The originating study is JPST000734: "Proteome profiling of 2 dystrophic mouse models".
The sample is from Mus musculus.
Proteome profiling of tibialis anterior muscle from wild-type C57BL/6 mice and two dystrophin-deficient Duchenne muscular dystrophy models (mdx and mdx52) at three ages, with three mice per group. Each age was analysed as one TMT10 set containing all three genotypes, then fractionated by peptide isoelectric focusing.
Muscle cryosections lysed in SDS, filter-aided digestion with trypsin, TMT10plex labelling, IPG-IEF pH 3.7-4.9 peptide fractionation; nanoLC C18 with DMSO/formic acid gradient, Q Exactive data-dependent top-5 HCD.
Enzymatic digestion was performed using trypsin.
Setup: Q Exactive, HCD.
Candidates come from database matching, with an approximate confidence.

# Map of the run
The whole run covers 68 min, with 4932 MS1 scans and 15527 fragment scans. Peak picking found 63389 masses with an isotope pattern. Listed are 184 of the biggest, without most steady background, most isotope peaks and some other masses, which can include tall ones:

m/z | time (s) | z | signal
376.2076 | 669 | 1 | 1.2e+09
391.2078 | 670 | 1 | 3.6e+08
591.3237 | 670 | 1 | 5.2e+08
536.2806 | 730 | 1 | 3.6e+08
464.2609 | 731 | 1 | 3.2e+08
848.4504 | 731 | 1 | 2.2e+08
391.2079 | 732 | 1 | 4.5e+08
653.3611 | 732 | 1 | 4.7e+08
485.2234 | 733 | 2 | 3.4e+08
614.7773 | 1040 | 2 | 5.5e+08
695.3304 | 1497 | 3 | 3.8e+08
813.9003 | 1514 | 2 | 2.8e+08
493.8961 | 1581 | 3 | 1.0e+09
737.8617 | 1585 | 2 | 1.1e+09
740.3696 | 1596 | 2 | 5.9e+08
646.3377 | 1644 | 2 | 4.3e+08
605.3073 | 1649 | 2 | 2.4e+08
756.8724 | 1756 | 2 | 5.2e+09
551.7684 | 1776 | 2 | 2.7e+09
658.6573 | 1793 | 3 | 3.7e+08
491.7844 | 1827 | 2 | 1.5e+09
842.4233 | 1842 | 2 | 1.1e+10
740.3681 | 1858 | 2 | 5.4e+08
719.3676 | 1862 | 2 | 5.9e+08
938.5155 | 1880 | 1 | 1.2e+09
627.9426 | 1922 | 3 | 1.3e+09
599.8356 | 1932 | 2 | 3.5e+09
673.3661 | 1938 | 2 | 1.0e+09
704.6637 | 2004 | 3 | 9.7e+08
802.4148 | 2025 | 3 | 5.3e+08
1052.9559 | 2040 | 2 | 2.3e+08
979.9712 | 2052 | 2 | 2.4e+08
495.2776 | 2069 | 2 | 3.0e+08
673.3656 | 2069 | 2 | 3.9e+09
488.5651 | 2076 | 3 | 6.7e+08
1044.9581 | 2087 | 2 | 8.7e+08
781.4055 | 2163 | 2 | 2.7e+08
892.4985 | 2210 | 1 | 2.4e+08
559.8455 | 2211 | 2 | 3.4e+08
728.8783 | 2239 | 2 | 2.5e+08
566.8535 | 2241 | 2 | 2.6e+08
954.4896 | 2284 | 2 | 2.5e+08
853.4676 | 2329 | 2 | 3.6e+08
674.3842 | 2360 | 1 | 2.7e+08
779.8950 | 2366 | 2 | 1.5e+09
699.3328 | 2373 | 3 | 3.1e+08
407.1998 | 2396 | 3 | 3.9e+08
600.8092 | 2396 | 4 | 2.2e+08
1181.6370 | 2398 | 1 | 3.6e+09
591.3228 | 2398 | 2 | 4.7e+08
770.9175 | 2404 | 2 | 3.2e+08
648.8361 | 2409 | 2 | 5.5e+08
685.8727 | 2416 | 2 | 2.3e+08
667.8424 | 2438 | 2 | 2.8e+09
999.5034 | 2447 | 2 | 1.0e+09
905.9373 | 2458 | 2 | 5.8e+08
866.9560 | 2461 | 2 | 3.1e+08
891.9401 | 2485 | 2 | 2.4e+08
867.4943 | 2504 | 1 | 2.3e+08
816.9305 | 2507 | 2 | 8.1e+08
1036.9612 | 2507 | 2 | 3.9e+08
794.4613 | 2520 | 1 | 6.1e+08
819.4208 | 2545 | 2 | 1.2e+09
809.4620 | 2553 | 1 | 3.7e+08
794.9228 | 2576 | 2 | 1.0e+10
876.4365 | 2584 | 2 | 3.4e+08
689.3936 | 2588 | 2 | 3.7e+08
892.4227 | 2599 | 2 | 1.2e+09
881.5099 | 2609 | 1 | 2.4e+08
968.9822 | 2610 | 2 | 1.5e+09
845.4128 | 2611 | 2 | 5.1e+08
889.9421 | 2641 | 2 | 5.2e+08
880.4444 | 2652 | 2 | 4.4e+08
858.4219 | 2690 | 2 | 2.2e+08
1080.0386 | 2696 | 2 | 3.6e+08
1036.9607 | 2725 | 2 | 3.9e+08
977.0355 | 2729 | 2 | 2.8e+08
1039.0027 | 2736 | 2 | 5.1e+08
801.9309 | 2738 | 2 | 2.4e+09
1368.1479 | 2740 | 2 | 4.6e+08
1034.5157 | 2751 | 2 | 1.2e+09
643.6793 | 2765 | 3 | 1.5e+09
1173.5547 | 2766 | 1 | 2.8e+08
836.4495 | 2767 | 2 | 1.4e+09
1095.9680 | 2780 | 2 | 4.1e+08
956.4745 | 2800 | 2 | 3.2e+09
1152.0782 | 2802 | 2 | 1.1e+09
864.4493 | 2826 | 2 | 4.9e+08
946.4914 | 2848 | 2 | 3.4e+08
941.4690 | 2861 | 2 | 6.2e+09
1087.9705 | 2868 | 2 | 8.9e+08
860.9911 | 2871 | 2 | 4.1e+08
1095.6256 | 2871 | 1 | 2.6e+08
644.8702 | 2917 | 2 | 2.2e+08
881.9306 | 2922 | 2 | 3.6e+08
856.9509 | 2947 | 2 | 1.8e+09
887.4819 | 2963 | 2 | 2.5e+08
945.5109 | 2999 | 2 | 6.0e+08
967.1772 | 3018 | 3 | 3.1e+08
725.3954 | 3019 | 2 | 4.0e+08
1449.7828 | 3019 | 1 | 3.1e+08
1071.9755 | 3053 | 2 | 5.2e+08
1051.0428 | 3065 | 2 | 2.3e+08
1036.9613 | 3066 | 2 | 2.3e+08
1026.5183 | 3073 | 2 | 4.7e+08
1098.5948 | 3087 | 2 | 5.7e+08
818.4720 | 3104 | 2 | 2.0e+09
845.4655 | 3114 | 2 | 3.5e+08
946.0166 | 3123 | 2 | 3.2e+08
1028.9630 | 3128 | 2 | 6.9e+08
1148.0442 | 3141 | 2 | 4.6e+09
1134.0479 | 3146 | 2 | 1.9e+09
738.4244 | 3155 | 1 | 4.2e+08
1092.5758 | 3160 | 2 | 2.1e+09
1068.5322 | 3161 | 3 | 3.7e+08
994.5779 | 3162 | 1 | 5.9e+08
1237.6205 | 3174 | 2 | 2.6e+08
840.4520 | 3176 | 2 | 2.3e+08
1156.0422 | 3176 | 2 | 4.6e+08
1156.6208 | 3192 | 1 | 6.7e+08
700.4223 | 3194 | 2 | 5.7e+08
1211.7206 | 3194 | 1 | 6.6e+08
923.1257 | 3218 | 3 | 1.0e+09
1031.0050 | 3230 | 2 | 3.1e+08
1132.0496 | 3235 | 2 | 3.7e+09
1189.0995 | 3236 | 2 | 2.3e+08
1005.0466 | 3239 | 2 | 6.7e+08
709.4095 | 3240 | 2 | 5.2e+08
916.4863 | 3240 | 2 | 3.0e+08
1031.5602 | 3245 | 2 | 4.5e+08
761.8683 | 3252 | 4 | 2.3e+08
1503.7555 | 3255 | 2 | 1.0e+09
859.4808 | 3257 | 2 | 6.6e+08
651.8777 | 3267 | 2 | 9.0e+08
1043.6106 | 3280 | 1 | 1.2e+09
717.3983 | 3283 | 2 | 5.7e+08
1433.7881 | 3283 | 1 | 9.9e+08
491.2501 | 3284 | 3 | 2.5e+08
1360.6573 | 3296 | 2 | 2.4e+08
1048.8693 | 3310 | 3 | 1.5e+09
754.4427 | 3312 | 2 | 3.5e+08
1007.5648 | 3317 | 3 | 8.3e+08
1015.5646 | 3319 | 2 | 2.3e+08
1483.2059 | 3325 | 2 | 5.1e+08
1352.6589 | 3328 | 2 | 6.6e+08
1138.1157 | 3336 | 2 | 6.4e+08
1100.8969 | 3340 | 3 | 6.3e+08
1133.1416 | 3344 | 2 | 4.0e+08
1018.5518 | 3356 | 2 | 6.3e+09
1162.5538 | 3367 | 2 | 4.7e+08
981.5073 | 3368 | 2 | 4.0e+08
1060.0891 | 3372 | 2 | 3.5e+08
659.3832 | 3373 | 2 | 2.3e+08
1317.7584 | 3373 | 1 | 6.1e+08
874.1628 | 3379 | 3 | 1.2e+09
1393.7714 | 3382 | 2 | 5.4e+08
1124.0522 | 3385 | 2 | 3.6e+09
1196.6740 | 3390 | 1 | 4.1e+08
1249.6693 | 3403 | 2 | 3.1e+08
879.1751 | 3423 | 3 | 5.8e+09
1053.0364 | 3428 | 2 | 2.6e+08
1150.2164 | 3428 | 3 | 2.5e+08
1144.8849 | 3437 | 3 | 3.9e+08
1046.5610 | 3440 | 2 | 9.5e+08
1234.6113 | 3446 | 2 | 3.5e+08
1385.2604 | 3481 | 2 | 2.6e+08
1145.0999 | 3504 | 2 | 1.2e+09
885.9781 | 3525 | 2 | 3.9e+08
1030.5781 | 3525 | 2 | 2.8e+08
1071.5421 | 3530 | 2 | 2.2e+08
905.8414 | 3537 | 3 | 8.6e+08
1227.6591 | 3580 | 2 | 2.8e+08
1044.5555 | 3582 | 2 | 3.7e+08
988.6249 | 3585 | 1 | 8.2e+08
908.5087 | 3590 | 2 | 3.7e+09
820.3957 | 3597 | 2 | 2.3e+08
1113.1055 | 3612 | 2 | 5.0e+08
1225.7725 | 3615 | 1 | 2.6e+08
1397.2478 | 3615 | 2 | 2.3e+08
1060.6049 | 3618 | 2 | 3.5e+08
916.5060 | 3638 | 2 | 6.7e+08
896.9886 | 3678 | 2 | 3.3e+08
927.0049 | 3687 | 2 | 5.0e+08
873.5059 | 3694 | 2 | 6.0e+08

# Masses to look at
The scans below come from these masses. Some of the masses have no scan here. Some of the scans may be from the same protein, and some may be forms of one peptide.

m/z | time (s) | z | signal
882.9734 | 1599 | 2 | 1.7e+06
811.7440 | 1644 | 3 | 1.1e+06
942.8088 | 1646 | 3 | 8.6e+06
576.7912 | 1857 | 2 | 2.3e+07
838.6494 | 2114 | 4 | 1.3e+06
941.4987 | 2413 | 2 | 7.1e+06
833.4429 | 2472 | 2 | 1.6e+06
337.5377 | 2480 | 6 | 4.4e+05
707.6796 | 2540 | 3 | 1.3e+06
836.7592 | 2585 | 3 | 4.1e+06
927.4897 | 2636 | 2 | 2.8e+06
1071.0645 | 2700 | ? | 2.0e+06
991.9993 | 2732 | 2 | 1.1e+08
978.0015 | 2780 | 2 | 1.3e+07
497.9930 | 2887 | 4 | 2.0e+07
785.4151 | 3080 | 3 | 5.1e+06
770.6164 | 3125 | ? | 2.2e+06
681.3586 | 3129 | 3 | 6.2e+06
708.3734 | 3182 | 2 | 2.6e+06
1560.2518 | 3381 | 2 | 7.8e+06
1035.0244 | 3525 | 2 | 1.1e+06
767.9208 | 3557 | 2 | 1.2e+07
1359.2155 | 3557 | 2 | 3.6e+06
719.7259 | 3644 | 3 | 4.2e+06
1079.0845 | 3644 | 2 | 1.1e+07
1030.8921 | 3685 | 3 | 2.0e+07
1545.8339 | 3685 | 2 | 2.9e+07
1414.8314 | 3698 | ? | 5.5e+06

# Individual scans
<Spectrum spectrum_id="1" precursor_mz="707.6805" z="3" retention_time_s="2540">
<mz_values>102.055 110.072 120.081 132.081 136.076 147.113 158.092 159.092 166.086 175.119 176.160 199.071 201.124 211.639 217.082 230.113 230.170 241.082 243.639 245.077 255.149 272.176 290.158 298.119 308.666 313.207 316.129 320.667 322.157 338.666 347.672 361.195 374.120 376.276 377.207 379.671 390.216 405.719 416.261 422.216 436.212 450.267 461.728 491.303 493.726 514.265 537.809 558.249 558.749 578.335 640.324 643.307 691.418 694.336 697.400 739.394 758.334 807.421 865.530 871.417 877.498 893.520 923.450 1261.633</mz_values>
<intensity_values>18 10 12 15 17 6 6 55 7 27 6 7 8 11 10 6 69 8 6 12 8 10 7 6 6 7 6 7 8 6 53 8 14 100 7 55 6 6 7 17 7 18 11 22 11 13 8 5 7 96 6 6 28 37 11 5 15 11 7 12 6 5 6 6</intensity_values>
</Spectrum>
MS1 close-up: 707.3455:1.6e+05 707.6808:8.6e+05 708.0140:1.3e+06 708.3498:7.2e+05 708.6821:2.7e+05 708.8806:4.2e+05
Marked peaks:
102.055,immonium E
110.072,immonium H
159.092,immonium W
201.124,internal IS
217.082,internal ED-CO
230.170,cleaved tag
245.077,internal ED
298.119,internal EW-H2O
316.129,internal EW
322.157,b3++
374.120,internal N(+0.98)EE
376.276,y1
377.207,b1
379.671,b4++
436.212,b5++
450.267,b2-CH4SO
491.303,y2
493.726,b6++
514.265,b2
558.249,b7++
558.749,b7++ M+1
578.335,y3
643.307,b3
691.418,y4
694.336,b4-CH4SO
758.334,b4
807.421,b5-CH4SO
871.417,b5
877.498,y5
Candidate: (+229.16)-M(+15.99)HEDIN(+0.98)EEWISDK(+229.16)
Chance of being right: 98%
Runners-up: -
From: NADH-ubiquinone oxidoreductase 75 kDa subunit, mitochondrial (Ndufs1, Q91VD9)

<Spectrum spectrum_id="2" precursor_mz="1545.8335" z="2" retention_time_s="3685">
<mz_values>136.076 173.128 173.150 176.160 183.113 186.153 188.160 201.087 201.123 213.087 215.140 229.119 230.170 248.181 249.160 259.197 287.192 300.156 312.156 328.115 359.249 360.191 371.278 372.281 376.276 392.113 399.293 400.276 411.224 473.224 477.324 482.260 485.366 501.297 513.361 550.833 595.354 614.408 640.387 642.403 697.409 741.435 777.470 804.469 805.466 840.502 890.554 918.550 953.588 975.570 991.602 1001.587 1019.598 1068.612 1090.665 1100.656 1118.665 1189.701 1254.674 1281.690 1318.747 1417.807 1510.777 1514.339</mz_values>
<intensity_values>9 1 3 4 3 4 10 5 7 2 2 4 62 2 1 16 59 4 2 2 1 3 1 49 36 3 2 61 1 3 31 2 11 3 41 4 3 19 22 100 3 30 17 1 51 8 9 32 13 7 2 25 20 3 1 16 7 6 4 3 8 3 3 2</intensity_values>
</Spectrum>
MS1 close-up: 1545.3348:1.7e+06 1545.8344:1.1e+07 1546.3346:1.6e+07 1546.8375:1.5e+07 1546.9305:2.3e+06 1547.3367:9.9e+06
Marked peaks:
136.076,immonium Y
173.128,internal TV-CO
183.113,internal TV-H2O
201.087,internal AE
201.123,internal TV
215.140,internal LT
229.119,internal EV
230.170,cleaved tag
259.197,a1
287.192,b1
300.156,internal VAE
359.249,y1-NH3
372.281,a2
376.276,y1
392.113,internal M(+15.99)ED
400.276,b2
477.324,y2
485.366,a3
513.361,b3
614.408,a4
640.387,y3
642.403,b4
741.435,y4
777.470,a5
805.466,b5
840.502,y5
890.554,a6
918.550,b6
953.588,y6
991.602,a7
1001.587,b7-H2O
1019.598,b7
1068.612,y7
1090.665,a8
1100.656,b8-H2O
1118.665,b8
1189.701,b9
1318.747,b10
1417.807,b11
1510.777,y11-CH4SO
Candidate: (+229.16)-GILEYLTVAEVVETM(+15.99)EDLVTYTK(+229.16)
Chance of being right: 99%
Runners-up: -
From: Vinculin (Vcl, Q64727)

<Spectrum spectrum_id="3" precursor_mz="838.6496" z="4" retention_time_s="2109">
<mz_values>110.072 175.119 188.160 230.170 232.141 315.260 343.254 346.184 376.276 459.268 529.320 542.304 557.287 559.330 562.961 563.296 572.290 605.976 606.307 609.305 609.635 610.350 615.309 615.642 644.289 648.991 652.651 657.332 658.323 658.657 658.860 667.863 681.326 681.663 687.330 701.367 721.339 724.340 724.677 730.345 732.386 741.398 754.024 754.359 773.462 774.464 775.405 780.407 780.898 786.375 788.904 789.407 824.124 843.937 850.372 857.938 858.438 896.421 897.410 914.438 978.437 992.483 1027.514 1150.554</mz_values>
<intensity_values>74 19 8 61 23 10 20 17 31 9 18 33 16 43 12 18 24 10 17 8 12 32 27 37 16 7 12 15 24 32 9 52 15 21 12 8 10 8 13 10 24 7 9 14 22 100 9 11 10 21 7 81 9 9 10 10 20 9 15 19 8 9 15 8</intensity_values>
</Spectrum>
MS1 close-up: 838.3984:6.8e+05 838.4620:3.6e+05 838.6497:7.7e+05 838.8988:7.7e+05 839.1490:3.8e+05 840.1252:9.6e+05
Marked peaks:
110.072,immonium H
175.119,y1
230.170,cleaved tag
315.260,a1
343.254,b1
346.184,y3
459.268,y4
542.304,y5-CH4SO
559.330,b3
572.290,b11+++
606.307,y5
610.350,b7++
615.309,b12+++
615.642,b12+++ M+1
657.332,y6-CH4SO
658.323,b13+++
658.657,b13+++ M+1
658.860,b8-H2O++
667.863,b8++
687.330,b14+++
730.345,b15+++
732.386,b9++
754.024,b16+++
754.359,b16+++ M+1
780.407,b10-H2O++
780.898,b10-NH3++
786.375,y7-CH4SO
789.407,b10++
850.372,y7
857.938,b11++
858.438,b11++ M+1
914.438,y8-CH4SO
978.437,y8
1027.514,y9-CH4SO
Candidate: (+229.16)-LTDTSK(+229.16)DDENHEESEALQEDM(+15.99)LGNR selected as M+1
Chance of being right: 99%
Runners-up: -
From: Cell division cycle and apoptosis regulator protein 1 (Ccar1, Q8CH18)

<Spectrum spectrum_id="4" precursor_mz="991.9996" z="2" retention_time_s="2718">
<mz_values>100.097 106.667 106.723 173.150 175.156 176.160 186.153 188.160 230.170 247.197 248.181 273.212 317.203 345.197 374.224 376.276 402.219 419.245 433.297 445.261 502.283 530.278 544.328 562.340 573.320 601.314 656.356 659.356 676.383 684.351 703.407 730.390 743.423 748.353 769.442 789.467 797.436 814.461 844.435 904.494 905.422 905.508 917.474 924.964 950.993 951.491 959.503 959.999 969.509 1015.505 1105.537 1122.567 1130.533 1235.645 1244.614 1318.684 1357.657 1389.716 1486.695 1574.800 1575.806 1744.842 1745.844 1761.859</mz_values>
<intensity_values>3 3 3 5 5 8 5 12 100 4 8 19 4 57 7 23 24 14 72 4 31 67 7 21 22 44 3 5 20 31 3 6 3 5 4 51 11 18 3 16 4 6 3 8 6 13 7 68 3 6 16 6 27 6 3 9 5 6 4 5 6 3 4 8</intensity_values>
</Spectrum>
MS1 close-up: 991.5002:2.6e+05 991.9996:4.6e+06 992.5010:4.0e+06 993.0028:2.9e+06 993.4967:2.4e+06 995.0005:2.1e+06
Marked peaks:
230.170,cleaved tag
317.203,a1
345.197,b1
374.224,a2
376.276,y1
402.219,b2
433.297,y2
502.283,a3
530.278,b3
544.328,y3-H2O
562.340,y3
573.320,a4
601.314,b4
659.356,y4-NH3
676.383,y4
684.351,b5-CH4SO
748.353,b5
789.467,y5
797.436,b6-CH4SO
904.494,y6
959.999,prec-CH4SO++
1015.505,b7-CH4SO
1105.537,y7-NH3
1122.567,y7
1130.533,b8-CH4SO
1235.645,y8
1318.684,y9-CH4SO
1357.657,b10-CH4SO
1389.716,y10-CH4SO
1486.695,b11-CH4SO
1574.800,y12-CH4SO
1575.806,y12-CH4SO M+1
Candidate: (+229.16)-DGQAM(+15.99)LW(+31.99)DLNEGK(+229.16)
Chance of being right: 90%
Runners-up: -
From: Small ribosomal subunit protein RACK1 (Rack1, P68040)

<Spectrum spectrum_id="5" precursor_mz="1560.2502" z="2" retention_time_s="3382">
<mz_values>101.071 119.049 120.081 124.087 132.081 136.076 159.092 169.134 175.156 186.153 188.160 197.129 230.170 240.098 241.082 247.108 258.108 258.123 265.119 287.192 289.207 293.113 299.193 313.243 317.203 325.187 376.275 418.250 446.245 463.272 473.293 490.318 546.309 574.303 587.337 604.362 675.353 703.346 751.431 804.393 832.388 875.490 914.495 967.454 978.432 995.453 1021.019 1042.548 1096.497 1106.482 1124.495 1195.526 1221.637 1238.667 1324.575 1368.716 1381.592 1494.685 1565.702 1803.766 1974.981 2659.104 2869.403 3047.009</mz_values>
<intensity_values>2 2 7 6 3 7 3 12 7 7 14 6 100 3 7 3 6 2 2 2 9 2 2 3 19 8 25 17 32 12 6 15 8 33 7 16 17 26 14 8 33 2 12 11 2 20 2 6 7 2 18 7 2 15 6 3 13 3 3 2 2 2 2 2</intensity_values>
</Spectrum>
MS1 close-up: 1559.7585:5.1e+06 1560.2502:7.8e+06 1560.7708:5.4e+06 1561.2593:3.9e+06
Marked peaks:
101.071,immonium Q
120.081,immonium F
136.076,immonium Y
159.092,immonium W
169.134,internal PV-CO
197.129,internal PV
230.170,cleaved tag
240.098,internal EQ-H2O
258.108,internal EQ
258.123,internal AW
265.119,internal EY-CO
289.207,a1
293.113,internal EY
317.203,b1
325.187,internal PVQ
376.275,y1
418.250,a2
446.245,b2
473.293,y2-NH3
490.318,y2
546.309,a3
574.303,b3
587.337,y3-NH3
604.362,y3
675.353,a4
703.346,b4
751.431,y4
804.393,a5
832.388,b5
914.495,y5
967.454,a6
978.432,b6-NH3
995.453,b6
1042.548,y6
1096.497,a7
1106.482,b7-H2O
1124.495,b7
1195.526,b8
1221.637,y8-NH3
1238.667,y8
1324.575,b9
1381.592,b10
1494.685,b11
Candidate: (+229.16)-SEQEEYEAEGIAWEPVQYFNNK(+229.16) selected as M+1
Chance of being right: 90%
Runners-up: -
From: Unconventional myosin-Ic (Myo1c, Q9WTI7)

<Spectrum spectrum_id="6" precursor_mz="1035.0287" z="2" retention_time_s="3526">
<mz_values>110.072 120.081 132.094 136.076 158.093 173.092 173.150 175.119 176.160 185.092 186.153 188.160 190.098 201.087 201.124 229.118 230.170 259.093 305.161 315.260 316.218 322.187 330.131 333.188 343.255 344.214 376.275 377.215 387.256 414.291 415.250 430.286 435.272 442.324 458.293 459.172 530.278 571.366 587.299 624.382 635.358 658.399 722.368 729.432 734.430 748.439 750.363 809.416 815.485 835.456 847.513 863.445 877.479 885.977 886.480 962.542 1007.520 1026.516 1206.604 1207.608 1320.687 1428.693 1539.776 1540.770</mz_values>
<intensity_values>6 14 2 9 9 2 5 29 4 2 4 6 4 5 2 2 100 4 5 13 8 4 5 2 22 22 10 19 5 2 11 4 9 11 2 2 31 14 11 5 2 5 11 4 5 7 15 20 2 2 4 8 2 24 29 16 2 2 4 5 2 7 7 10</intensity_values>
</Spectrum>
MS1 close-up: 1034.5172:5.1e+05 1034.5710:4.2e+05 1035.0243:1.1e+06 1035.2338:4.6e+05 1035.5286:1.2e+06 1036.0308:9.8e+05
Marked peaks: none
Candidate: unidentified

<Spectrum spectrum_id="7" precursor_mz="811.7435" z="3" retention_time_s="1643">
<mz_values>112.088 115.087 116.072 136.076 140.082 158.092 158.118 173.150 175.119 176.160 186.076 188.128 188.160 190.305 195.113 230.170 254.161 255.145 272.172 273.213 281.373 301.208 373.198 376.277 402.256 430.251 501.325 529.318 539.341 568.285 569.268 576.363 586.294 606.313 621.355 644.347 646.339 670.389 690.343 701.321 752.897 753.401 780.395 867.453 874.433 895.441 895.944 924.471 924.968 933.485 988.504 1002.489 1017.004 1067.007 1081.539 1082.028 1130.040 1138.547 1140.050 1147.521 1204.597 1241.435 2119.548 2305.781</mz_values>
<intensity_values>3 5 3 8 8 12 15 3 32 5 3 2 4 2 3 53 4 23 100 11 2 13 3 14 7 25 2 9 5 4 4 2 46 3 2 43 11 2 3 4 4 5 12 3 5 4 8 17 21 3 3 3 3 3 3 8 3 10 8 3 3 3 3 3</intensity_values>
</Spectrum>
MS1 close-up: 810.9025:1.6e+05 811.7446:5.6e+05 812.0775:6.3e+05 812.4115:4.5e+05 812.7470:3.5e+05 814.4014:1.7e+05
Marked peaks:
112.088,immonium R-NH3
158.092,y1-NH3
175.119,y1
230.170,cleaved tag
254.161,y2-H2O
255.145,y2-NH3
272.172,y2
273.213,a1
301.208,b1
402.256,a2
430.251,b2
501.325,a3
529.318,b3
568.285,y5-H2O
569.268,y5-NH3
586.294,y5
644.347,b4
701.321,y6
752.897,b10++
753.401,b10++ M+1
780.395,y12++
874.433,b6
895.441,y14++
895.944,y14++ M+1
924.471,b13++
924.968,b13++ M+1
988.504,b14++
1002.489,y16++
1017.004,b15++
1067.007,y17++
1081.539,b16++
1130.040,b17++
1147.521,b9
Candidate: (+229.16)-AEVDTESGEK(+229.16)VEDQGEPR
Chance of being right: 99%
Runners-up: -
From: Isoform 2 of Sarcalumenin (Srl, Q7TQ48-1)

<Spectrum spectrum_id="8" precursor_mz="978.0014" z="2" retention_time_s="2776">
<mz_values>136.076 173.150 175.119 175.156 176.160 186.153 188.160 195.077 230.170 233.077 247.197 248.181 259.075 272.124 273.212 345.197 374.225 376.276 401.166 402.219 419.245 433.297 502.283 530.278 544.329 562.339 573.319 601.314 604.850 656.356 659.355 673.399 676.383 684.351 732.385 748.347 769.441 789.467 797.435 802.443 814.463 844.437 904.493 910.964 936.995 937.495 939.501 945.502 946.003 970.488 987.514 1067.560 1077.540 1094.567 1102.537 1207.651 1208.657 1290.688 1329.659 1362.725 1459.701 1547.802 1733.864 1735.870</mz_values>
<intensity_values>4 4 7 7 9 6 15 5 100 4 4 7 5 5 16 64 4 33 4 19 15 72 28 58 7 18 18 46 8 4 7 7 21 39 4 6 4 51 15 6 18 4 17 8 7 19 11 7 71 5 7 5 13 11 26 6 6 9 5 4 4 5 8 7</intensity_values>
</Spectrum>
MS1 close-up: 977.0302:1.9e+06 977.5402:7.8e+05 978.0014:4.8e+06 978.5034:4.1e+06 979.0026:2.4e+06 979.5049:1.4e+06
Against scan 4, this peptide measures about 28.00 Da lighter. The peaks in common include scan 4's b4, b5, y1, y2, y3, y4, y5 and y6. Moved by the same mass: scan 4's y7 to 1094.567, y8 to 1207.651.
Marked peaks:
230.170,cleaved tag
345.197,b1
374.225,a2
376.276,y1
402.219,b2
433.297,y2
502.283,a3
530.278,b3
544.329,y3-H2O
562.339,y3
573.319,a4
601.314,b4
659.355,y4-NH3
676.383,y4
684.351,b5-CH4SO
748.347,b5
789.467,y5
797.435,b6-CH4SO
904.493,y6
946.003,prec-CH4SO++
987.514,b7-CH4SO
1077.540,y7-NH3
1094.567,y7
1102.537,b8-CH4SO
1207.651,y8
1208.657,y8 M+1
1290.688,y9-CH4SO
1329.659,b10-CH4SO
Candidate: (+229.16)-DGQAM(+15.99)LW(+3.99)DLNEGK(+229.16)
Chance of being right: 90%
Runners-up: -
From: Small ribosomal subunit protein RACK1 (Rack1, P68040)

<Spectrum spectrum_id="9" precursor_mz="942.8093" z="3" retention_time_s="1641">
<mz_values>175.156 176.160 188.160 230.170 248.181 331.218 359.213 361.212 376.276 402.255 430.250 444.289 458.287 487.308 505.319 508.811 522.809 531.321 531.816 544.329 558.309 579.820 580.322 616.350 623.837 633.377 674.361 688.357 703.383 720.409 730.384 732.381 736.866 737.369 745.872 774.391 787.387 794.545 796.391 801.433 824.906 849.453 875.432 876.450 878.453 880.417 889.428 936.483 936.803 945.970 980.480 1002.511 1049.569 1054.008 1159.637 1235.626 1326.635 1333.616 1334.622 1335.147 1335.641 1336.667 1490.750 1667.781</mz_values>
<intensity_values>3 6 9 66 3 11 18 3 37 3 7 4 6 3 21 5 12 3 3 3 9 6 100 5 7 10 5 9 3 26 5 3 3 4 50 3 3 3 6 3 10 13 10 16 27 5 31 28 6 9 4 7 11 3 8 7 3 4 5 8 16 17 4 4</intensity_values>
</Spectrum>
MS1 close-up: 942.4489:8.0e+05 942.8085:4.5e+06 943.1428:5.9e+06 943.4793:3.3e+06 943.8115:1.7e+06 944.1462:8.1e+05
Marked peaks:
230.170,cleaved tag
331.218,a1
359.213,b1
376.276,y1
402.255,a2
430.250,b2
458.287,b4++
487.308,y2-H2O
505.319,y2
522.809,b5++
558.309,b3
580.322,b6++
616.350,y3-NH3
623.837,b7++
633.377,y3
688.357,b8++
703.383,y4-NH3
720.409,y4
736.866,b9-H2O++
737.369,b9-H2O++ M+1
745.872,b9++
787.387,b10-H2O++
796.391,b10++
824.906,b11++
849.453,y5
880.417,b12-H2O++
889.428,b12++
936.483,y6
936.803,prec-H2O+++
945.970,b13++
980.480,b14-H2O++
1049.569,y7
1054.008,b15++
1159.637,b6
1235.626,y9
1336.667,y10
1490.750,b9
1667.781,y13
Candidate: (+229.16)-EAQK(+229.16)EDSEDTGELSESQEK(+229.16)
Chance of being right: 99%
Runners-up: -
From: SH3 domain-binding glutamic acid-rich protein (Sh3bgr, Q9WUZ7)

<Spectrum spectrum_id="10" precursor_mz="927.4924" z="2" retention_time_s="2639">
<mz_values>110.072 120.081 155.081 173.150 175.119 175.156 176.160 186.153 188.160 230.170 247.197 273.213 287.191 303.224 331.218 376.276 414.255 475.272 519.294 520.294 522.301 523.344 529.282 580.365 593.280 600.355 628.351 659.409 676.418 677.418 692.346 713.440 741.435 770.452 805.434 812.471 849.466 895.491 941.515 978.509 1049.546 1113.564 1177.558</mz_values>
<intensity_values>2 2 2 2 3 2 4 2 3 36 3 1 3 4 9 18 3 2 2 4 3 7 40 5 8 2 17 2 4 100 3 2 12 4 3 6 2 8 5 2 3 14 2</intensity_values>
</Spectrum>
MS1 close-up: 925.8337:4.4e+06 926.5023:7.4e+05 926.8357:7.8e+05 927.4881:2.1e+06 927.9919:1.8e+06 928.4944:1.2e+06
Marked peaks:
120.081,immonium F
155.081,internal PG
230.170,cleaved tag
303.224,a1
331.218,b1
376.276,y1
414.255,b2-CH4SO
523.344,y2
529.282,b3-CH4SO
580.365,y3
593.280,b3
628.351,b4-CH4SO
659.409,y4-H2O
677.418,y4
692.346,b4
741.435,b5-CH4SO
805.434,b5
812.471,b6-CH4SO
849.466,y6
895.491,prec-CH4SO++
941.515,b7-CH4SO
978.509,y7
1049.546,y8
1113.564,b9-CH4SO
1177.558,b9
Candidate: (+229.16)-TM(+15.99)DVIAEGDPGFK(+229.16)
Chance of being right: 99%
Runners-up: -
From: Protein FAM114A2 (Fam114a2, Q8VE88)

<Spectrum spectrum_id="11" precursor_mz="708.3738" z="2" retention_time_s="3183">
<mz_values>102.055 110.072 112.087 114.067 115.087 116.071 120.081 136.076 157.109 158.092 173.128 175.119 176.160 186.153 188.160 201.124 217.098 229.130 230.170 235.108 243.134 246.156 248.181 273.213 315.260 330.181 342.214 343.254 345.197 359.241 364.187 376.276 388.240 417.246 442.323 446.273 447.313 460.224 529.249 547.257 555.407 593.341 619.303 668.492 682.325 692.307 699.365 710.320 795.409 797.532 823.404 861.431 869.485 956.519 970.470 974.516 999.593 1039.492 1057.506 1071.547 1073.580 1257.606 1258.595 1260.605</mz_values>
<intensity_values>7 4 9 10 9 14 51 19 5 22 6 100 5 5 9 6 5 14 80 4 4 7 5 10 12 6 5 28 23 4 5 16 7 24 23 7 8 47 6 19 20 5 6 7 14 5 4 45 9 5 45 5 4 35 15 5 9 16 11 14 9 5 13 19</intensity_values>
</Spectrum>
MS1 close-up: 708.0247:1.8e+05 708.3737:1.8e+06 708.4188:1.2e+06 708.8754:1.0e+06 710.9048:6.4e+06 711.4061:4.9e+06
Marked peaks:
112.087,immonium R-NH3
120.081,immonium F
136.076,immonium Y
157.109,y1-H2O
158.092,y1-NH3
173.128,internal SL-CO
175.119,y1
201.124,internal SL
217.098,internal FS-H2O
229.130,y2-NH3
230.170,cleaved tag
235.108,internal FS
246.156,y2
342.214,y3-NH3
345.197,b1
359.241,y3
364.187,internal SYL
446.273,y4
460.224,b2
529.249,b3-H2O
547.257,b3
593.341,y5
682.325,a4
692.307,b4-H2O
699.365,prec-H2O++
710.320,b4
795.409,a5
823.404,b5
869.485,y7
956.519,y8
970.470,b6
1039.492,b7-H2O
1057.506,b7
1071.547,y9
Candidate: (+229.16)-DDSYLFSLAR
Chance of being right: 99%
Runners-up: -
From: Atrial natriuretic peptide receptor 3 (Npr3, P70180)

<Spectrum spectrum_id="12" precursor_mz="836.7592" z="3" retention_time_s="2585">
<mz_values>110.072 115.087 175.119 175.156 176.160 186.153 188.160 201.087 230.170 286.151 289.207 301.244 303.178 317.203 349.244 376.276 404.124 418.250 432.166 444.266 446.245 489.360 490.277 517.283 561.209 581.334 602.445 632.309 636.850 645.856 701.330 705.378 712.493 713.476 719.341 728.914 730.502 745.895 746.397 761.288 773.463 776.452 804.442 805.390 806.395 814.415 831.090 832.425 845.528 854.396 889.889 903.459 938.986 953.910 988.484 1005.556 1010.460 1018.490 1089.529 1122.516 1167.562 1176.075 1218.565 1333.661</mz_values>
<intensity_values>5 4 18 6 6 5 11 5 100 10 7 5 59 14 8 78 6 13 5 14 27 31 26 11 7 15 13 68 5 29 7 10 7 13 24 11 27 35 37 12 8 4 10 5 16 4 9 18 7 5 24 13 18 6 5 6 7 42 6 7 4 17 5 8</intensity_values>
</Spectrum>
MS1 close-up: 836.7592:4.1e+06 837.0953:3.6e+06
Marked peaks:
201.087,internal EA
230.170,cleaved tag
286.151,internal ER
289.207,a1
317.203,b1
376.276,y1
404.124,internal C(+57.02)DQ
418.250,a2
432.166,internal RC(+57.02)D
446.245,b2
489.360,y2
517.283,b3
561.209,internal ERC(+57.02)D
581.334,y7++
602.445,y3
632.309,b4
636.850,y8-H2O++
645.856,y8++
701.330,b5-H2O
712.493,y4-H2O
713.476,y4-NH3
719.341,b5
730.502,y4
745.895,y10++
746.397,y10++ M+1
814.415,b6-H2O
831.090,prec-NH3+++
832.425,b6
845.528,y5
889.889,b14++
903.459,b7
938.986,y14++
953.910,b15++
1005.556,y6
1010.460,b16++
1018.490,b8
1089.529,b9
1218.565,b10
Candidate: (+229.16)-SEADSLADAEERC(+57.02)DQLIK(+229.16)
Chance of being right: 99%
Runners-up: -
From: Myosin-1 (Myh1, Q5SX40)

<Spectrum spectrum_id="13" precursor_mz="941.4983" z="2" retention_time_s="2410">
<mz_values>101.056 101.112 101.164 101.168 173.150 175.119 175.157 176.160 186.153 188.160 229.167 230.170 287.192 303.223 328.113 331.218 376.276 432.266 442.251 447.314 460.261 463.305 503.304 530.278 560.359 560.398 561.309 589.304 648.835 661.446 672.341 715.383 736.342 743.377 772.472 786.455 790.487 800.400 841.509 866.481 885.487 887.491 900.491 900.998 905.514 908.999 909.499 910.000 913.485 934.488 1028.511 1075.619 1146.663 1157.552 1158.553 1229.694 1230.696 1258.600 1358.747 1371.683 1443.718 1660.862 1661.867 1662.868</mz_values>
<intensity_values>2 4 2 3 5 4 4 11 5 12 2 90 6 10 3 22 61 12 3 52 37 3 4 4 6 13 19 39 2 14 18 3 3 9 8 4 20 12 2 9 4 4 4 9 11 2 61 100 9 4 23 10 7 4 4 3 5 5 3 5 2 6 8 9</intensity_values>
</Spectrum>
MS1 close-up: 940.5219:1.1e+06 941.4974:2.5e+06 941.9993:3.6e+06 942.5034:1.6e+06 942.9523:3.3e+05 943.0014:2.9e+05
Marked peaks:
230.170,cleaved tag
303.223,a1
331.218,b1
376.276,y1
432.266,a2
442.251,b2-H2O
447.314,y2
460.261,b2
560.398,y3
561.309,a3
589.304,b3
661.446,y4
672.341,b4-CH4SO
736.342,b4
743.377,b5-CH4SO
772.472,y5-H2O
790.487,y5
800.400,b6-CH4SO
905.514,y6
909.499,prec-CH4SO++
910.000,prec-CH4SO++ M+1
913.485,b7-CH4SO
1028.511,b8-CH4SO
1075.619,y8
1146.663,y9
1157.552,b9-CH4SO
1158.553,b9-CH4SO M+1
1229.694,y10-CH4SO
1258.600,b10-CH4SO
1371.683,b11-CH4SO
Candidate: (+229.16)-TEEM(+15.99)AGLDETIAK(+229.16)
Chance of being right: 99%
Runners-up: -
From: Myosin-1 (Myh1, Q5SX40) (or a close relative)

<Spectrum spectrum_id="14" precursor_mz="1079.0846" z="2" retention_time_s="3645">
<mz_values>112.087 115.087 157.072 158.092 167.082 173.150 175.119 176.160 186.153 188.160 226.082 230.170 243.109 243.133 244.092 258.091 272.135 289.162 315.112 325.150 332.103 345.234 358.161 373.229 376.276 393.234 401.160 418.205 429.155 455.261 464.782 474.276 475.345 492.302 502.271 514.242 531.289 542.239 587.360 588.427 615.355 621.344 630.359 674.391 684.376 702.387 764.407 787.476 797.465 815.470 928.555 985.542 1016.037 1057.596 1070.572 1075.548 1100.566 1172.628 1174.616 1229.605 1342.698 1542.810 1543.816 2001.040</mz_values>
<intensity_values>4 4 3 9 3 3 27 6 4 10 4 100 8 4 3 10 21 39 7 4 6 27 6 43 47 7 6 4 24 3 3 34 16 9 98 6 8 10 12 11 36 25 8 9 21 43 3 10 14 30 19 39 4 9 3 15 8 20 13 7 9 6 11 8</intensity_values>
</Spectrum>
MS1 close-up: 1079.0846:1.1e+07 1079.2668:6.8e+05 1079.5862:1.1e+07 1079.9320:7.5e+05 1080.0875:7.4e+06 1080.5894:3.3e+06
Marked peaks:
112.087,immonium R-NH3
158.092,y1-NH3
175.119,y1
226.082,internal EN-H2O
230.170,cleaved tag
243.109,internal NQ
243.133,internal EI
244.092,internal EN
272.135,y2-NH3
289.162,y2
345.234,a1
358.161,internal LED
373.229,b1
418.205,y3
455.261,internal LNQV
474.276,a2
502.271,b2
531.289,y4
587.360,a3
615.355,b3
630.359,y5
674.391,a4
684.376,b4-H2O
702.387,b4
787.476,a5
797.465,b5-H2O
815.470,b5
928.555,b6
985.542,y8
1057.596,b7
1070.572,prec-NH3++
1100.566,y9
1172.628,b8
1229.605,y10
1342.698,y11
1542.810,y13
1543.816,y13 M+1
Candidate: (+229.16)-E(+14.02)EISLLEDLNQVIENR
Chance of being right: 90%
Runners-up: -
From: Isoform 2 of Sarcalumenin (Srl, Q7TQ48-1) (or a close relative)

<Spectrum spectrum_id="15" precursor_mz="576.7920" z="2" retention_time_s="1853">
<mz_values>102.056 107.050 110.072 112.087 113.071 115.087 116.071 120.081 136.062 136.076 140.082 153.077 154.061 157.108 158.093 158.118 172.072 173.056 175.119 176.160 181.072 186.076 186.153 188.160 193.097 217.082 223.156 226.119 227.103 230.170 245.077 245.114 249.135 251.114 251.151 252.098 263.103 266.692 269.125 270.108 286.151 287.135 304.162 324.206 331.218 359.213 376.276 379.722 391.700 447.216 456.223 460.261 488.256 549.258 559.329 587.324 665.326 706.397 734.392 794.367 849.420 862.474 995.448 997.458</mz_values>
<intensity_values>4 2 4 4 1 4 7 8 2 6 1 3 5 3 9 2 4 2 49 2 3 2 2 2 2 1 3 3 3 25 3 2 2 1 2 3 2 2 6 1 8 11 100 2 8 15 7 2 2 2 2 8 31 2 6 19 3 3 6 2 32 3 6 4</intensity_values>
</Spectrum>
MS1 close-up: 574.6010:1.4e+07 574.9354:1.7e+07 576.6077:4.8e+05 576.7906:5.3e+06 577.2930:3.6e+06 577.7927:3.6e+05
Marked peaks:
102.056,immonium E
112.087,immonium R-NH3
120.081,immonium F
157.108,y1-H2O
158.093,y1-NH3
175.119,y1
217.082,internal DE-CO
230.170,cleaved tag
245.077,internal DE
263.103,internal FD
286.151,y2-H2O
287.135,y2-NH3
304.162,y2
331.218,a1
359.213,b1
460.261,a2
488.256,b2
559.329,a3
587.324,b3
665.326,y5
706.397,a4
734.392,b4
794.367,y6
849.420,b5
Candidate: (+229.16)-EEVFDER
Chance of being right: 98%
Runners-up: -
From: Vinculin (Vcl, Q64727)

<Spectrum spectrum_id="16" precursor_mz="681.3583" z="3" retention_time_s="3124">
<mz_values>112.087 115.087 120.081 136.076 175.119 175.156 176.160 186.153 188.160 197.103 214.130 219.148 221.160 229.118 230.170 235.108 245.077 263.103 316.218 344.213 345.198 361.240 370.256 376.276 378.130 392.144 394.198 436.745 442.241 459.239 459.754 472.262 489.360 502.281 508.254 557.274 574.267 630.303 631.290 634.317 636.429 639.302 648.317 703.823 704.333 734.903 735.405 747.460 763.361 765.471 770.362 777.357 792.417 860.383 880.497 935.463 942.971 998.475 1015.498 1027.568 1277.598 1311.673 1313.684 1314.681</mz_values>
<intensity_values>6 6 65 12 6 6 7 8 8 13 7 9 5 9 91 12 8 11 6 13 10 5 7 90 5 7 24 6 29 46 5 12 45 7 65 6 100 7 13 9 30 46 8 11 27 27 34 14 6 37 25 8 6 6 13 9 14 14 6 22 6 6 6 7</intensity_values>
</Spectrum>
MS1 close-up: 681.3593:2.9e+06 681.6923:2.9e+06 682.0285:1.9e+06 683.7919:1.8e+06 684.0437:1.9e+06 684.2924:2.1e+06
Marked peaks:
112.087,immonium R-NH3
120.081,immonium F
214.130,internal GR
229.118,internal ID
230.170,cleaved tag
235.108,internal DF-CO
245.077,internal DE
263.103,internal DF
316.218,a1
344.213,b1
376.276,y1
378.130,internal DFD
392.144,internal FDE
394.198,b5++
442.241,internal DGRI
459.239,b2
489.360,y2
508.254,b7++
574.267,b3
630.303,b9-H2O++
631.290,b4
636.429,y3
639.302,b9++
703.823,b10++
734.903,y10++
735.405,y10++ M+1
747.460,y4-H2O
765.471,y4
770.362,b5-NH3
777.357,b11++
792.417,y11++
880.497,y5
998.475,b7-NH3
1015.498,b7
1027.568,y6
1277.598,b9
Candidate: (+229.16)-NN(+0.98)DGRIDFDEFLK(+229.16)
Chance of being right: 85%
Runners-up: (+229.16)-N(+0.98)NDGRIDFDEFLK(+229.16) (10%)
Positional isomers that this scan does not fully resolve.
From: Troponin C, skeletal muscle (Tnnc2, P20801)

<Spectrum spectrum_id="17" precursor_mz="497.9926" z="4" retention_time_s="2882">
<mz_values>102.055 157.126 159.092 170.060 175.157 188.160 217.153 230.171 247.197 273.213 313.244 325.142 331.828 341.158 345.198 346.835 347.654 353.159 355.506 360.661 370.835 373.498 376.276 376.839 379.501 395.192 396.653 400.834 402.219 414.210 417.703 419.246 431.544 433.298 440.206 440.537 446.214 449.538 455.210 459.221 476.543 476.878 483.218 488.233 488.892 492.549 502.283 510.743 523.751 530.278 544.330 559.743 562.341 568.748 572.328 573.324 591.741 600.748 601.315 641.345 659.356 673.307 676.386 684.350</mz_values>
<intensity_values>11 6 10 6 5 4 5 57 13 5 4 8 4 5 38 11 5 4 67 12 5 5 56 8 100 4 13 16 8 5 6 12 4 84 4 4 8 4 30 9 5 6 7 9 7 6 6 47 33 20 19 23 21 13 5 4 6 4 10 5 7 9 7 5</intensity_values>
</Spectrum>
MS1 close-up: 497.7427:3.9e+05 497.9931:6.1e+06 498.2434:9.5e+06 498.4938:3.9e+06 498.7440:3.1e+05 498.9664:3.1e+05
Relative to scan 4, the neutral mass is about 5.96 Da heavier. Recurring here: scan 4's b1, b2, b3, b4, y1, y2, y3 and y4.
Marked peaks:
102.055,immonium E
159.092,immonium W
217.153,y2++
230.171,cleaved tag
345.198,b1
376.276,y1
402.219,b2
433.298,y2
502.283,a3
530.278,b3
544.330,y3-H2O
562.341,y3
573.324,a4
601.315,b4
659.356,y4-NH3
676.386,y4
684.350,b5-CH4SO
Candidate: (+229.16)-DGQAM(+15.99)LWDLNEGK(+229.16) and a calcium ion in place of two protons (+37.947 Da), position not fixed by the fragments
Chance of being right: 80%
Runners-up: (+229.16)-DGQAMLW(+15.99)DLNEGK(+229.16) with a calcium ion in place of two protons (+37.947 Da) (unlocalised) (10%)
Positional isomers that this scan does not fully resolve.
From: Small ribosomal subunit protein RACK1 (Rack1, P68040)

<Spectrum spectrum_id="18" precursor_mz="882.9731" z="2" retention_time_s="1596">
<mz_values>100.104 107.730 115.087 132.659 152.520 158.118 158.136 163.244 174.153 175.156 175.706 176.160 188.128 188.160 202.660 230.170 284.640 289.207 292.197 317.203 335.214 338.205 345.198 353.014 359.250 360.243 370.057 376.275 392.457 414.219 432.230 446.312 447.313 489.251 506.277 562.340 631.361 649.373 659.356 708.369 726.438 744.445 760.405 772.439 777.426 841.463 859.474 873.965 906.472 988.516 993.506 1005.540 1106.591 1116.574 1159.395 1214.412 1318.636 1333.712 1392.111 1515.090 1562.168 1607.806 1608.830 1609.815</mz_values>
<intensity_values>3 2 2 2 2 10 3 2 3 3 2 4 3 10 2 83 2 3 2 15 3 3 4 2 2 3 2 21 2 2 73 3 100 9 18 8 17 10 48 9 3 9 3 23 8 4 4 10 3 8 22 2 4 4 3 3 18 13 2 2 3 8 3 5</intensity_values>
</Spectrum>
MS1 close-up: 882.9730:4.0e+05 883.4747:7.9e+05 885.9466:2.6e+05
Marked peaks:
230.170,cleaved tag
289.207,a1
317.203,b1
359.250,y1-NH3
376.275,y1
414.219,b2-H2O
432.230,b2
447.313,y2
489.251,b3
562.340,y3
631.361,y4-H2O
649.373,y4
659.356,b4
744.445,a5
760.405,y5-NH3
772.439,b5
777.426,y5
841.463,b6-H2O
859.474,b6
873.965,prec-H2O++
906.472,y6
988.516,b7
993.506,y7
1106.591,y8
1116.574,b8
1318.636,b10
1333.712,y10
Candidate: (+229.16)-SDGK(+42.01)ISEQSDAK(+229.16)
Chance of being right: 90%
Runners-up: -
From: ATP synthase F(1) complex subunit alpha, mitochondrial (Atp5f1a, Q03265)

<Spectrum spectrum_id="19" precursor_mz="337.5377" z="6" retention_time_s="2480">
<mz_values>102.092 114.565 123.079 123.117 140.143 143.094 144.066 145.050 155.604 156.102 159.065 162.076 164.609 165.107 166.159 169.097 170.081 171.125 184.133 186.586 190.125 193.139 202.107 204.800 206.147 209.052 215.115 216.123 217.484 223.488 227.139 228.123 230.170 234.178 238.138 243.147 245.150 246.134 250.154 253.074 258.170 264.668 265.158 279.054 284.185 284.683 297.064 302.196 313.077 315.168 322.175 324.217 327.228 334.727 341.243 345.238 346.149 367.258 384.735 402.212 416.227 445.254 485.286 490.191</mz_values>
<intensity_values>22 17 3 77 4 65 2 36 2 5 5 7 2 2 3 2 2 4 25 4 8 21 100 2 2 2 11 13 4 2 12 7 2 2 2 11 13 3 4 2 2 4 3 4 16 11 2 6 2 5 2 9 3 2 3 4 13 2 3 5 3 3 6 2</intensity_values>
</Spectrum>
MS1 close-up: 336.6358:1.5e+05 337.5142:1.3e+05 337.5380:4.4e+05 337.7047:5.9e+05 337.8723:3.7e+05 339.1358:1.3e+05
Marked peaks: none
Candidate: unknown

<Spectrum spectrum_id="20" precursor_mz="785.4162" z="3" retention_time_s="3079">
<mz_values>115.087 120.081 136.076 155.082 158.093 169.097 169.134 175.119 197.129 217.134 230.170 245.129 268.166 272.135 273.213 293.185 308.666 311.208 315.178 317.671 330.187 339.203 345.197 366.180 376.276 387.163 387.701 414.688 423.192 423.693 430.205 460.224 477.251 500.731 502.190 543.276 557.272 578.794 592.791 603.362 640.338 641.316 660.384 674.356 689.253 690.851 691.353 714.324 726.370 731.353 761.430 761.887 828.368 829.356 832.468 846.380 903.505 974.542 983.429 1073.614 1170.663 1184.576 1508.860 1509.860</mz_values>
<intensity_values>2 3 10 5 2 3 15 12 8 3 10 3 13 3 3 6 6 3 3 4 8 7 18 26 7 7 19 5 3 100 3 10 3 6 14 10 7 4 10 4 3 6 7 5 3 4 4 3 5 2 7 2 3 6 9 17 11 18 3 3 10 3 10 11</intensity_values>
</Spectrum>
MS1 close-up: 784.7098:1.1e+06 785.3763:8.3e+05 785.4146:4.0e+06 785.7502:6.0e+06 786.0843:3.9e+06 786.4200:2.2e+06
Marked peaks:
120.081,immonium F
155.082,internal PG
158.093,y1-NH3
169.097,internal AP
169.134,internal PV-CO
175.119,y1
197.129,internal PV
217.134,internal PF-CO
230.170,cleaved tag
245.129,internal PF
268.166,internal PGL
272.135,internal DR
308.666,b3++
339.203,internal PGLA
345.197,b1
366.180,b4++
387.163,internal DRD
414.688,b5-H2O++
423.693,b5++
460.224,b2
500.731,b7++
502.190,internal DRDD
557.272,b8++
592.791,b9++
603.362,y5
641.316,b10++
660.384,y6
690.851,b11++
691.353,b11++ M+1
714.324,b4-NH3
726.370,b12++
731.353,b4
761.430,y7
761.887,b13++
828.368,b5-H2O
829.356,b5-NH3
832.468,y8
846.380,b5
903.505,y9
974.542,y10
983.429,b7-NH3
1073.614,y11
1170.663,y12
1184.576,b9
1508.860,y16
1509.860,y16 M+1
Candidate: (+229.16)-DDRDDPGLAPVAAATGPFLAR
Chance of being right: 99%
Runners-up: -
From: Potassium voltage-gated channel subfamily A member 7 (Kcna7, Q17ST2)

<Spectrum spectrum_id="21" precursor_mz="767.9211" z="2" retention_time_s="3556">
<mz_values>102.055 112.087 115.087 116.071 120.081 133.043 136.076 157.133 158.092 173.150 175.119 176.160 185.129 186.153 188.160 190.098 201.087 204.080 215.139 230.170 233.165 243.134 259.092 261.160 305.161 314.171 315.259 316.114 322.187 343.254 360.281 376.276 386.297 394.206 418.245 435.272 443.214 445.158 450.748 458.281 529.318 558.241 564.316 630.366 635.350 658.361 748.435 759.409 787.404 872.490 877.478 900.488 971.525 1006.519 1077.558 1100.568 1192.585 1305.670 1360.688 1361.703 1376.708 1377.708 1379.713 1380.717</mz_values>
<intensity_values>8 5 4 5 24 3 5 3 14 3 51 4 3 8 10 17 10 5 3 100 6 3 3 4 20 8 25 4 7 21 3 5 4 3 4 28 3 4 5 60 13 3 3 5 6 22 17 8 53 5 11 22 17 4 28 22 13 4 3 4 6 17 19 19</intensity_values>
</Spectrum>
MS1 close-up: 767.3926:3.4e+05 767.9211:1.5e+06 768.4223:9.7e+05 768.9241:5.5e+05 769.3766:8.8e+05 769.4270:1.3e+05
Marked peaks:
102.055,immonium E
112.087,immonium R-NH3
120.081,immonium F
157.133,internal LA-CO
158.092,y1-NH3
175.119,y1
185.129,internal LA
201.087,internal AE
215.139,internal EL-CO
230.170,cleaved tag
233.165,internal IF-CO
243.134,internal EL
259.092,internal EE
261.160,internal IF
305.161,y2-NH3
314.171,internal ELA
315.259,a1
316.114,internal DAE
322.187,y2
343.254,b1
418.245,y3-NH3
435.272,y3
443.214,internal AEEL
445.158,internal DAEE
458.281,b2
529.318,b3
564.316,y4
630.366,a4
635.350,y5
658.361,b4
748.435,y6
759.409,prec-NH3++
787.404,b5
872.490,a6
877.478,y7
900.488,b6
971.525,b7
1006.519,y8
1077.558,y9
1100.568,b8
1192.585,y10
Candidate: (+229.16)-IDAEELAEIFR
Chance of being right: 99%
Runners-up: -
From: Troponin C, skeletal muscle (Tnnc2, P20801)

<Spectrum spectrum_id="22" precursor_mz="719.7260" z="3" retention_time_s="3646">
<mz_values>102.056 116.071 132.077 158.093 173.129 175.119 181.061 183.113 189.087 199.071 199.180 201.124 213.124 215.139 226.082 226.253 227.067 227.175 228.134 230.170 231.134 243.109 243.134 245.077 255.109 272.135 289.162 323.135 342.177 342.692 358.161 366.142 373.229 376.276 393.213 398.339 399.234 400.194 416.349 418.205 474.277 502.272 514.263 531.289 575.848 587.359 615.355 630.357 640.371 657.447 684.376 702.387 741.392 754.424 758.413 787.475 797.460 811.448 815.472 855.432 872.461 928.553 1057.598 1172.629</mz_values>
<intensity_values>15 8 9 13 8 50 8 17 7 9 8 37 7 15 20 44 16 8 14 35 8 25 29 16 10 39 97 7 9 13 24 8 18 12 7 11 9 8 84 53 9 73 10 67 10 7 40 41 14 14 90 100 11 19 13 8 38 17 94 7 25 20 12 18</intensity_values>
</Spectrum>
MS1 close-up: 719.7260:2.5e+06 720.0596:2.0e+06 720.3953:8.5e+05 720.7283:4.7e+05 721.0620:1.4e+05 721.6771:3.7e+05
Same neutral mass as scan 14, in a different charge state and at about the same time. Recurring here: scan 14's b6, b7, b8, y1, y2, y3, y4 and y5.
Marked peaks:
102.056,immonium E
158.093,y1-NH3
173.129,internal IS-CO
175.119,y1
183.113,internal IS-H2O
199.180,internal LL-CO
201.124,internal IS
215.139,internal EI-CO
227.067,internal ED-H2O
227.175,internal LL
228.134,internal LN
230.170,cleaved tag
243.109,internal NQ
243.134,internal EI
245.077,internal ED
272.135,y2-NH3
289.162,y2
342.177,internal NQV
358.161,internal LED
373.229,b1
400.194,y3-H2O
418.205,y3
474.277,a2
502.272,b2
514.263,y4-NH3
531.289,y4
587.359,a3
615.355,b3
630.357,y5
684.376,b4-H2O
702.387,b4
741.392,y6-NH3
758.413,y6
787.475,a5
797.460,b5-H2O
815.472,b5
855.432,y7-NH3
872.461,y7
928.553,b6
1057.598,b7
1172.629,b8
Candidate: (+229.16)-E(+14.02)EISLLEDLNQVIENR
Chance of being right: 85%
Runners-up: -
From: Isoform 2 of Sarcalumenin (Srl, Q7TQ48-1) (or a close relative)

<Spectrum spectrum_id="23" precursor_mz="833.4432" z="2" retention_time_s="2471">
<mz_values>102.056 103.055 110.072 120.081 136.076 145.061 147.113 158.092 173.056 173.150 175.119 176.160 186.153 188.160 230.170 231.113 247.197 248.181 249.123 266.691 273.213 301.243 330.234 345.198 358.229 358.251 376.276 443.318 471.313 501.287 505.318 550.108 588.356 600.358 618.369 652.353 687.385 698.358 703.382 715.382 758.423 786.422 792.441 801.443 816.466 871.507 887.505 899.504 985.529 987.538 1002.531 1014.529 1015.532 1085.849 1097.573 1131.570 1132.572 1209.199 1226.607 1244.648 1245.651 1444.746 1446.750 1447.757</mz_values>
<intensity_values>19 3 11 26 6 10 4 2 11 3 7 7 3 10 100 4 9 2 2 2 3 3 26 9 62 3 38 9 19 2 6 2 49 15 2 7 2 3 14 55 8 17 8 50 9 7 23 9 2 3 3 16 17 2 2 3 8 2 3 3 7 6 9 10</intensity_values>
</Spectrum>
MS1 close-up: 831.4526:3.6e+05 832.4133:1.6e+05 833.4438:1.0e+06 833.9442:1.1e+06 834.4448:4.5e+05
Marked peaks:
102.056,immonium E
230.170,cleaved tag
330.234,a1
358.229,b1
376.276,y1
443.318,a2
471.313,b2
505.318,y2
588.356,y3-CH4SO
600.358,b3
652.353,y3
687.385,a4
698.358,b4-NH3
703.382,y4-CH4SO
715.382,b4
758.423,a5
786.422,b5
801.443,prec-CH4SO++
816.466,y5-CH4SO
871.507,a6
887.505,y6-CH4SO
899.504,b6
1002.531,y7-CH4SO
1014.529,b7
1015.532,b7 M+1
1097.573,b8-CH4SO
1131.570,y8-CH4SO
1226.607,b9-CH4SO
Candidate: (+229.16)-QIQ(+0.98)DAIDM(+15.99)EK(+229.16)
Chance of being right: 99%
Runners-up: -
From: ATP synthase peripheral stalk subunit b, mitochondrial (Atp5pb, Q9CQQ7)

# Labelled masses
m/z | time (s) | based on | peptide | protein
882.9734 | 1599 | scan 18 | (+229.16)-SDGK(+42.01)ISEQSDAK(+229.16) | Atp5f1a
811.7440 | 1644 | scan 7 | (+229.16)-AEVDTESGEK(+229.16)VEDQGEPR | Srl
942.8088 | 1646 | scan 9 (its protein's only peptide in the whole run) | (+229.16)-EAQK(+229.16)EDSEDTGELSESQEK(+229.16) | Sh3bgr (rests on one peptide)
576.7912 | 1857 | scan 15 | (+229.16)-EEVFDER | Vcl
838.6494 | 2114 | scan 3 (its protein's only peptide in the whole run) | (+229.16)-LTDTSK(+229.16)DDENHEESEALQEDM(+15.99)LGNR selected as M+1 | Ccar1 (rests on one peptide)
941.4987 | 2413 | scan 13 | (+229.16)-TEEM(+15.99)AGLDETIAK(+229.16) | Myh1 (or a close relative)
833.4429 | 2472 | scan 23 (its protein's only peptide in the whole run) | (+229.16)-QIQ(+0.98)DAIDM(+15.99)EK(+229.16) | Atp5pb (rests on one peptide)
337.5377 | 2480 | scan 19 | not assigned | -
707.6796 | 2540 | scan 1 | (+229.16)-M(+15.99)HEDIN(+0.98)EEWISDK(+229.16) | Ndufs1
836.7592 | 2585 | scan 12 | (+229.16)-SEADSLADAEERC(+57.02)DQLIK(+229.16) | Myh1
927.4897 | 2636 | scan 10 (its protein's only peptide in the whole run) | (+229.16)-TM(+15.99)DVIAEGDPGFK(+229.16) | Fam114a2 (rests on one peptide)
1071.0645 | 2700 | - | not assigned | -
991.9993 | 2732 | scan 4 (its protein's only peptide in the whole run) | (+229.16)-DGQAM(+15.99)LW(+31.99)DLNEGK(+229.16) | Rack1 (rests on one peptide)
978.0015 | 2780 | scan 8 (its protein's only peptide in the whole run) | (+229.16)-DGQAM(+15.99)LW(+3.99)DLNEGK(+229.16) | Rack1 (rests on one peptide)
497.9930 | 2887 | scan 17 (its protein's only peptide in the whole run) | (+229.16)-DGQAM(+15.99)LWDLNEGK(+229.16), carrying a calcium ion in place of two protons (+37.947 Da) at an undetermined site (site uncertain) | Rack1 (rests on one peptide)
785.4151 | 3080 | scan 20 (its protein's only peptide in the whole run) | (+229.16)-DDRDDPGLAPVAAATGPFLAR | Kcna7 (rests on one peptide)
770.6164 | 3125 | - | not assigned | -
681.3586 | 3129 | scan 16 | (+229.16)-NN(+0.98)DGRIDFDEFLK(+229.16) (site uncertain) | Tnnc2
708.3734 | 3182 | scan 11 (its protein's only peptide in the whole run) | (+229.16)-DDSYLFSLAR | Npr3 (rests on one peptide)
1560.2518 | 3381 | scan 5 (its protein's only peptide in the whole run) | (+229.16)-SEQEEYEAEGIAWEPVQYFNNK(+229.16) selected as M+1 | Myo1c (rests on one peptide)
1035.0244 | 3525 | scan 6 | not assigned | -
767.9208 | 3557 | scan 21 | (+229.16)-IDAEELAEIFR | Tnnc2
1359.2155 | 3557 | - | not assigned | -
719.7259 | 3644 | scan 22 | (+229.16)-E(+14.02)EISLLEDLNQVIENR | Srl (or a close relative)
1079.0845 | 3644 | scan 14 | (+229.16)-E(+14.02)EISLLEDLNQVIENR | Srl (or a close relative)
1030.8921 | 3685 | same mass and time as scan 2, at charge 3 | (+229.16)-GILEYLTVAEVVETM(+15.99)EDLVTYTK(+229.16) | Vcl
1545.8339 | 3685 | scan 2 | (+229.16)-GILEYLTVAEVVETM(+15.99)EDLVTYTK(+229.16) | Vcl
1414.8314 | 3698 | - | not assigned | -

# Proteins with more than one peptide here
- Scans 2 and 15: 2 peptides of Vinculin (Vcl, Q64727). These scans cover residues 140-162 and 623-629 of its 1066 residues.
- Scans 7, 14 and 22: 2 peptides of Isoform 2 of Sarcalumenin (Srl, Q7TQ48-1). These scans cover residues 298-315 and 747-762 of its 910 residues. 1 of the peptides could also come from a close relative.
- Scans 12 and 13: 2 peptides of Myosin-1 (Myh1, Q5SX40). These scans cover residues 900-917 and 986-998 of its 1942 residues. 1 of the peptides could also come from a close relative.
- Scans 16 and 21: 2 peptides of Troponin C, skeletal muscle (Tnnc2, P20801). These scans cover residues 111-121 and 142-154 of its 160 residues.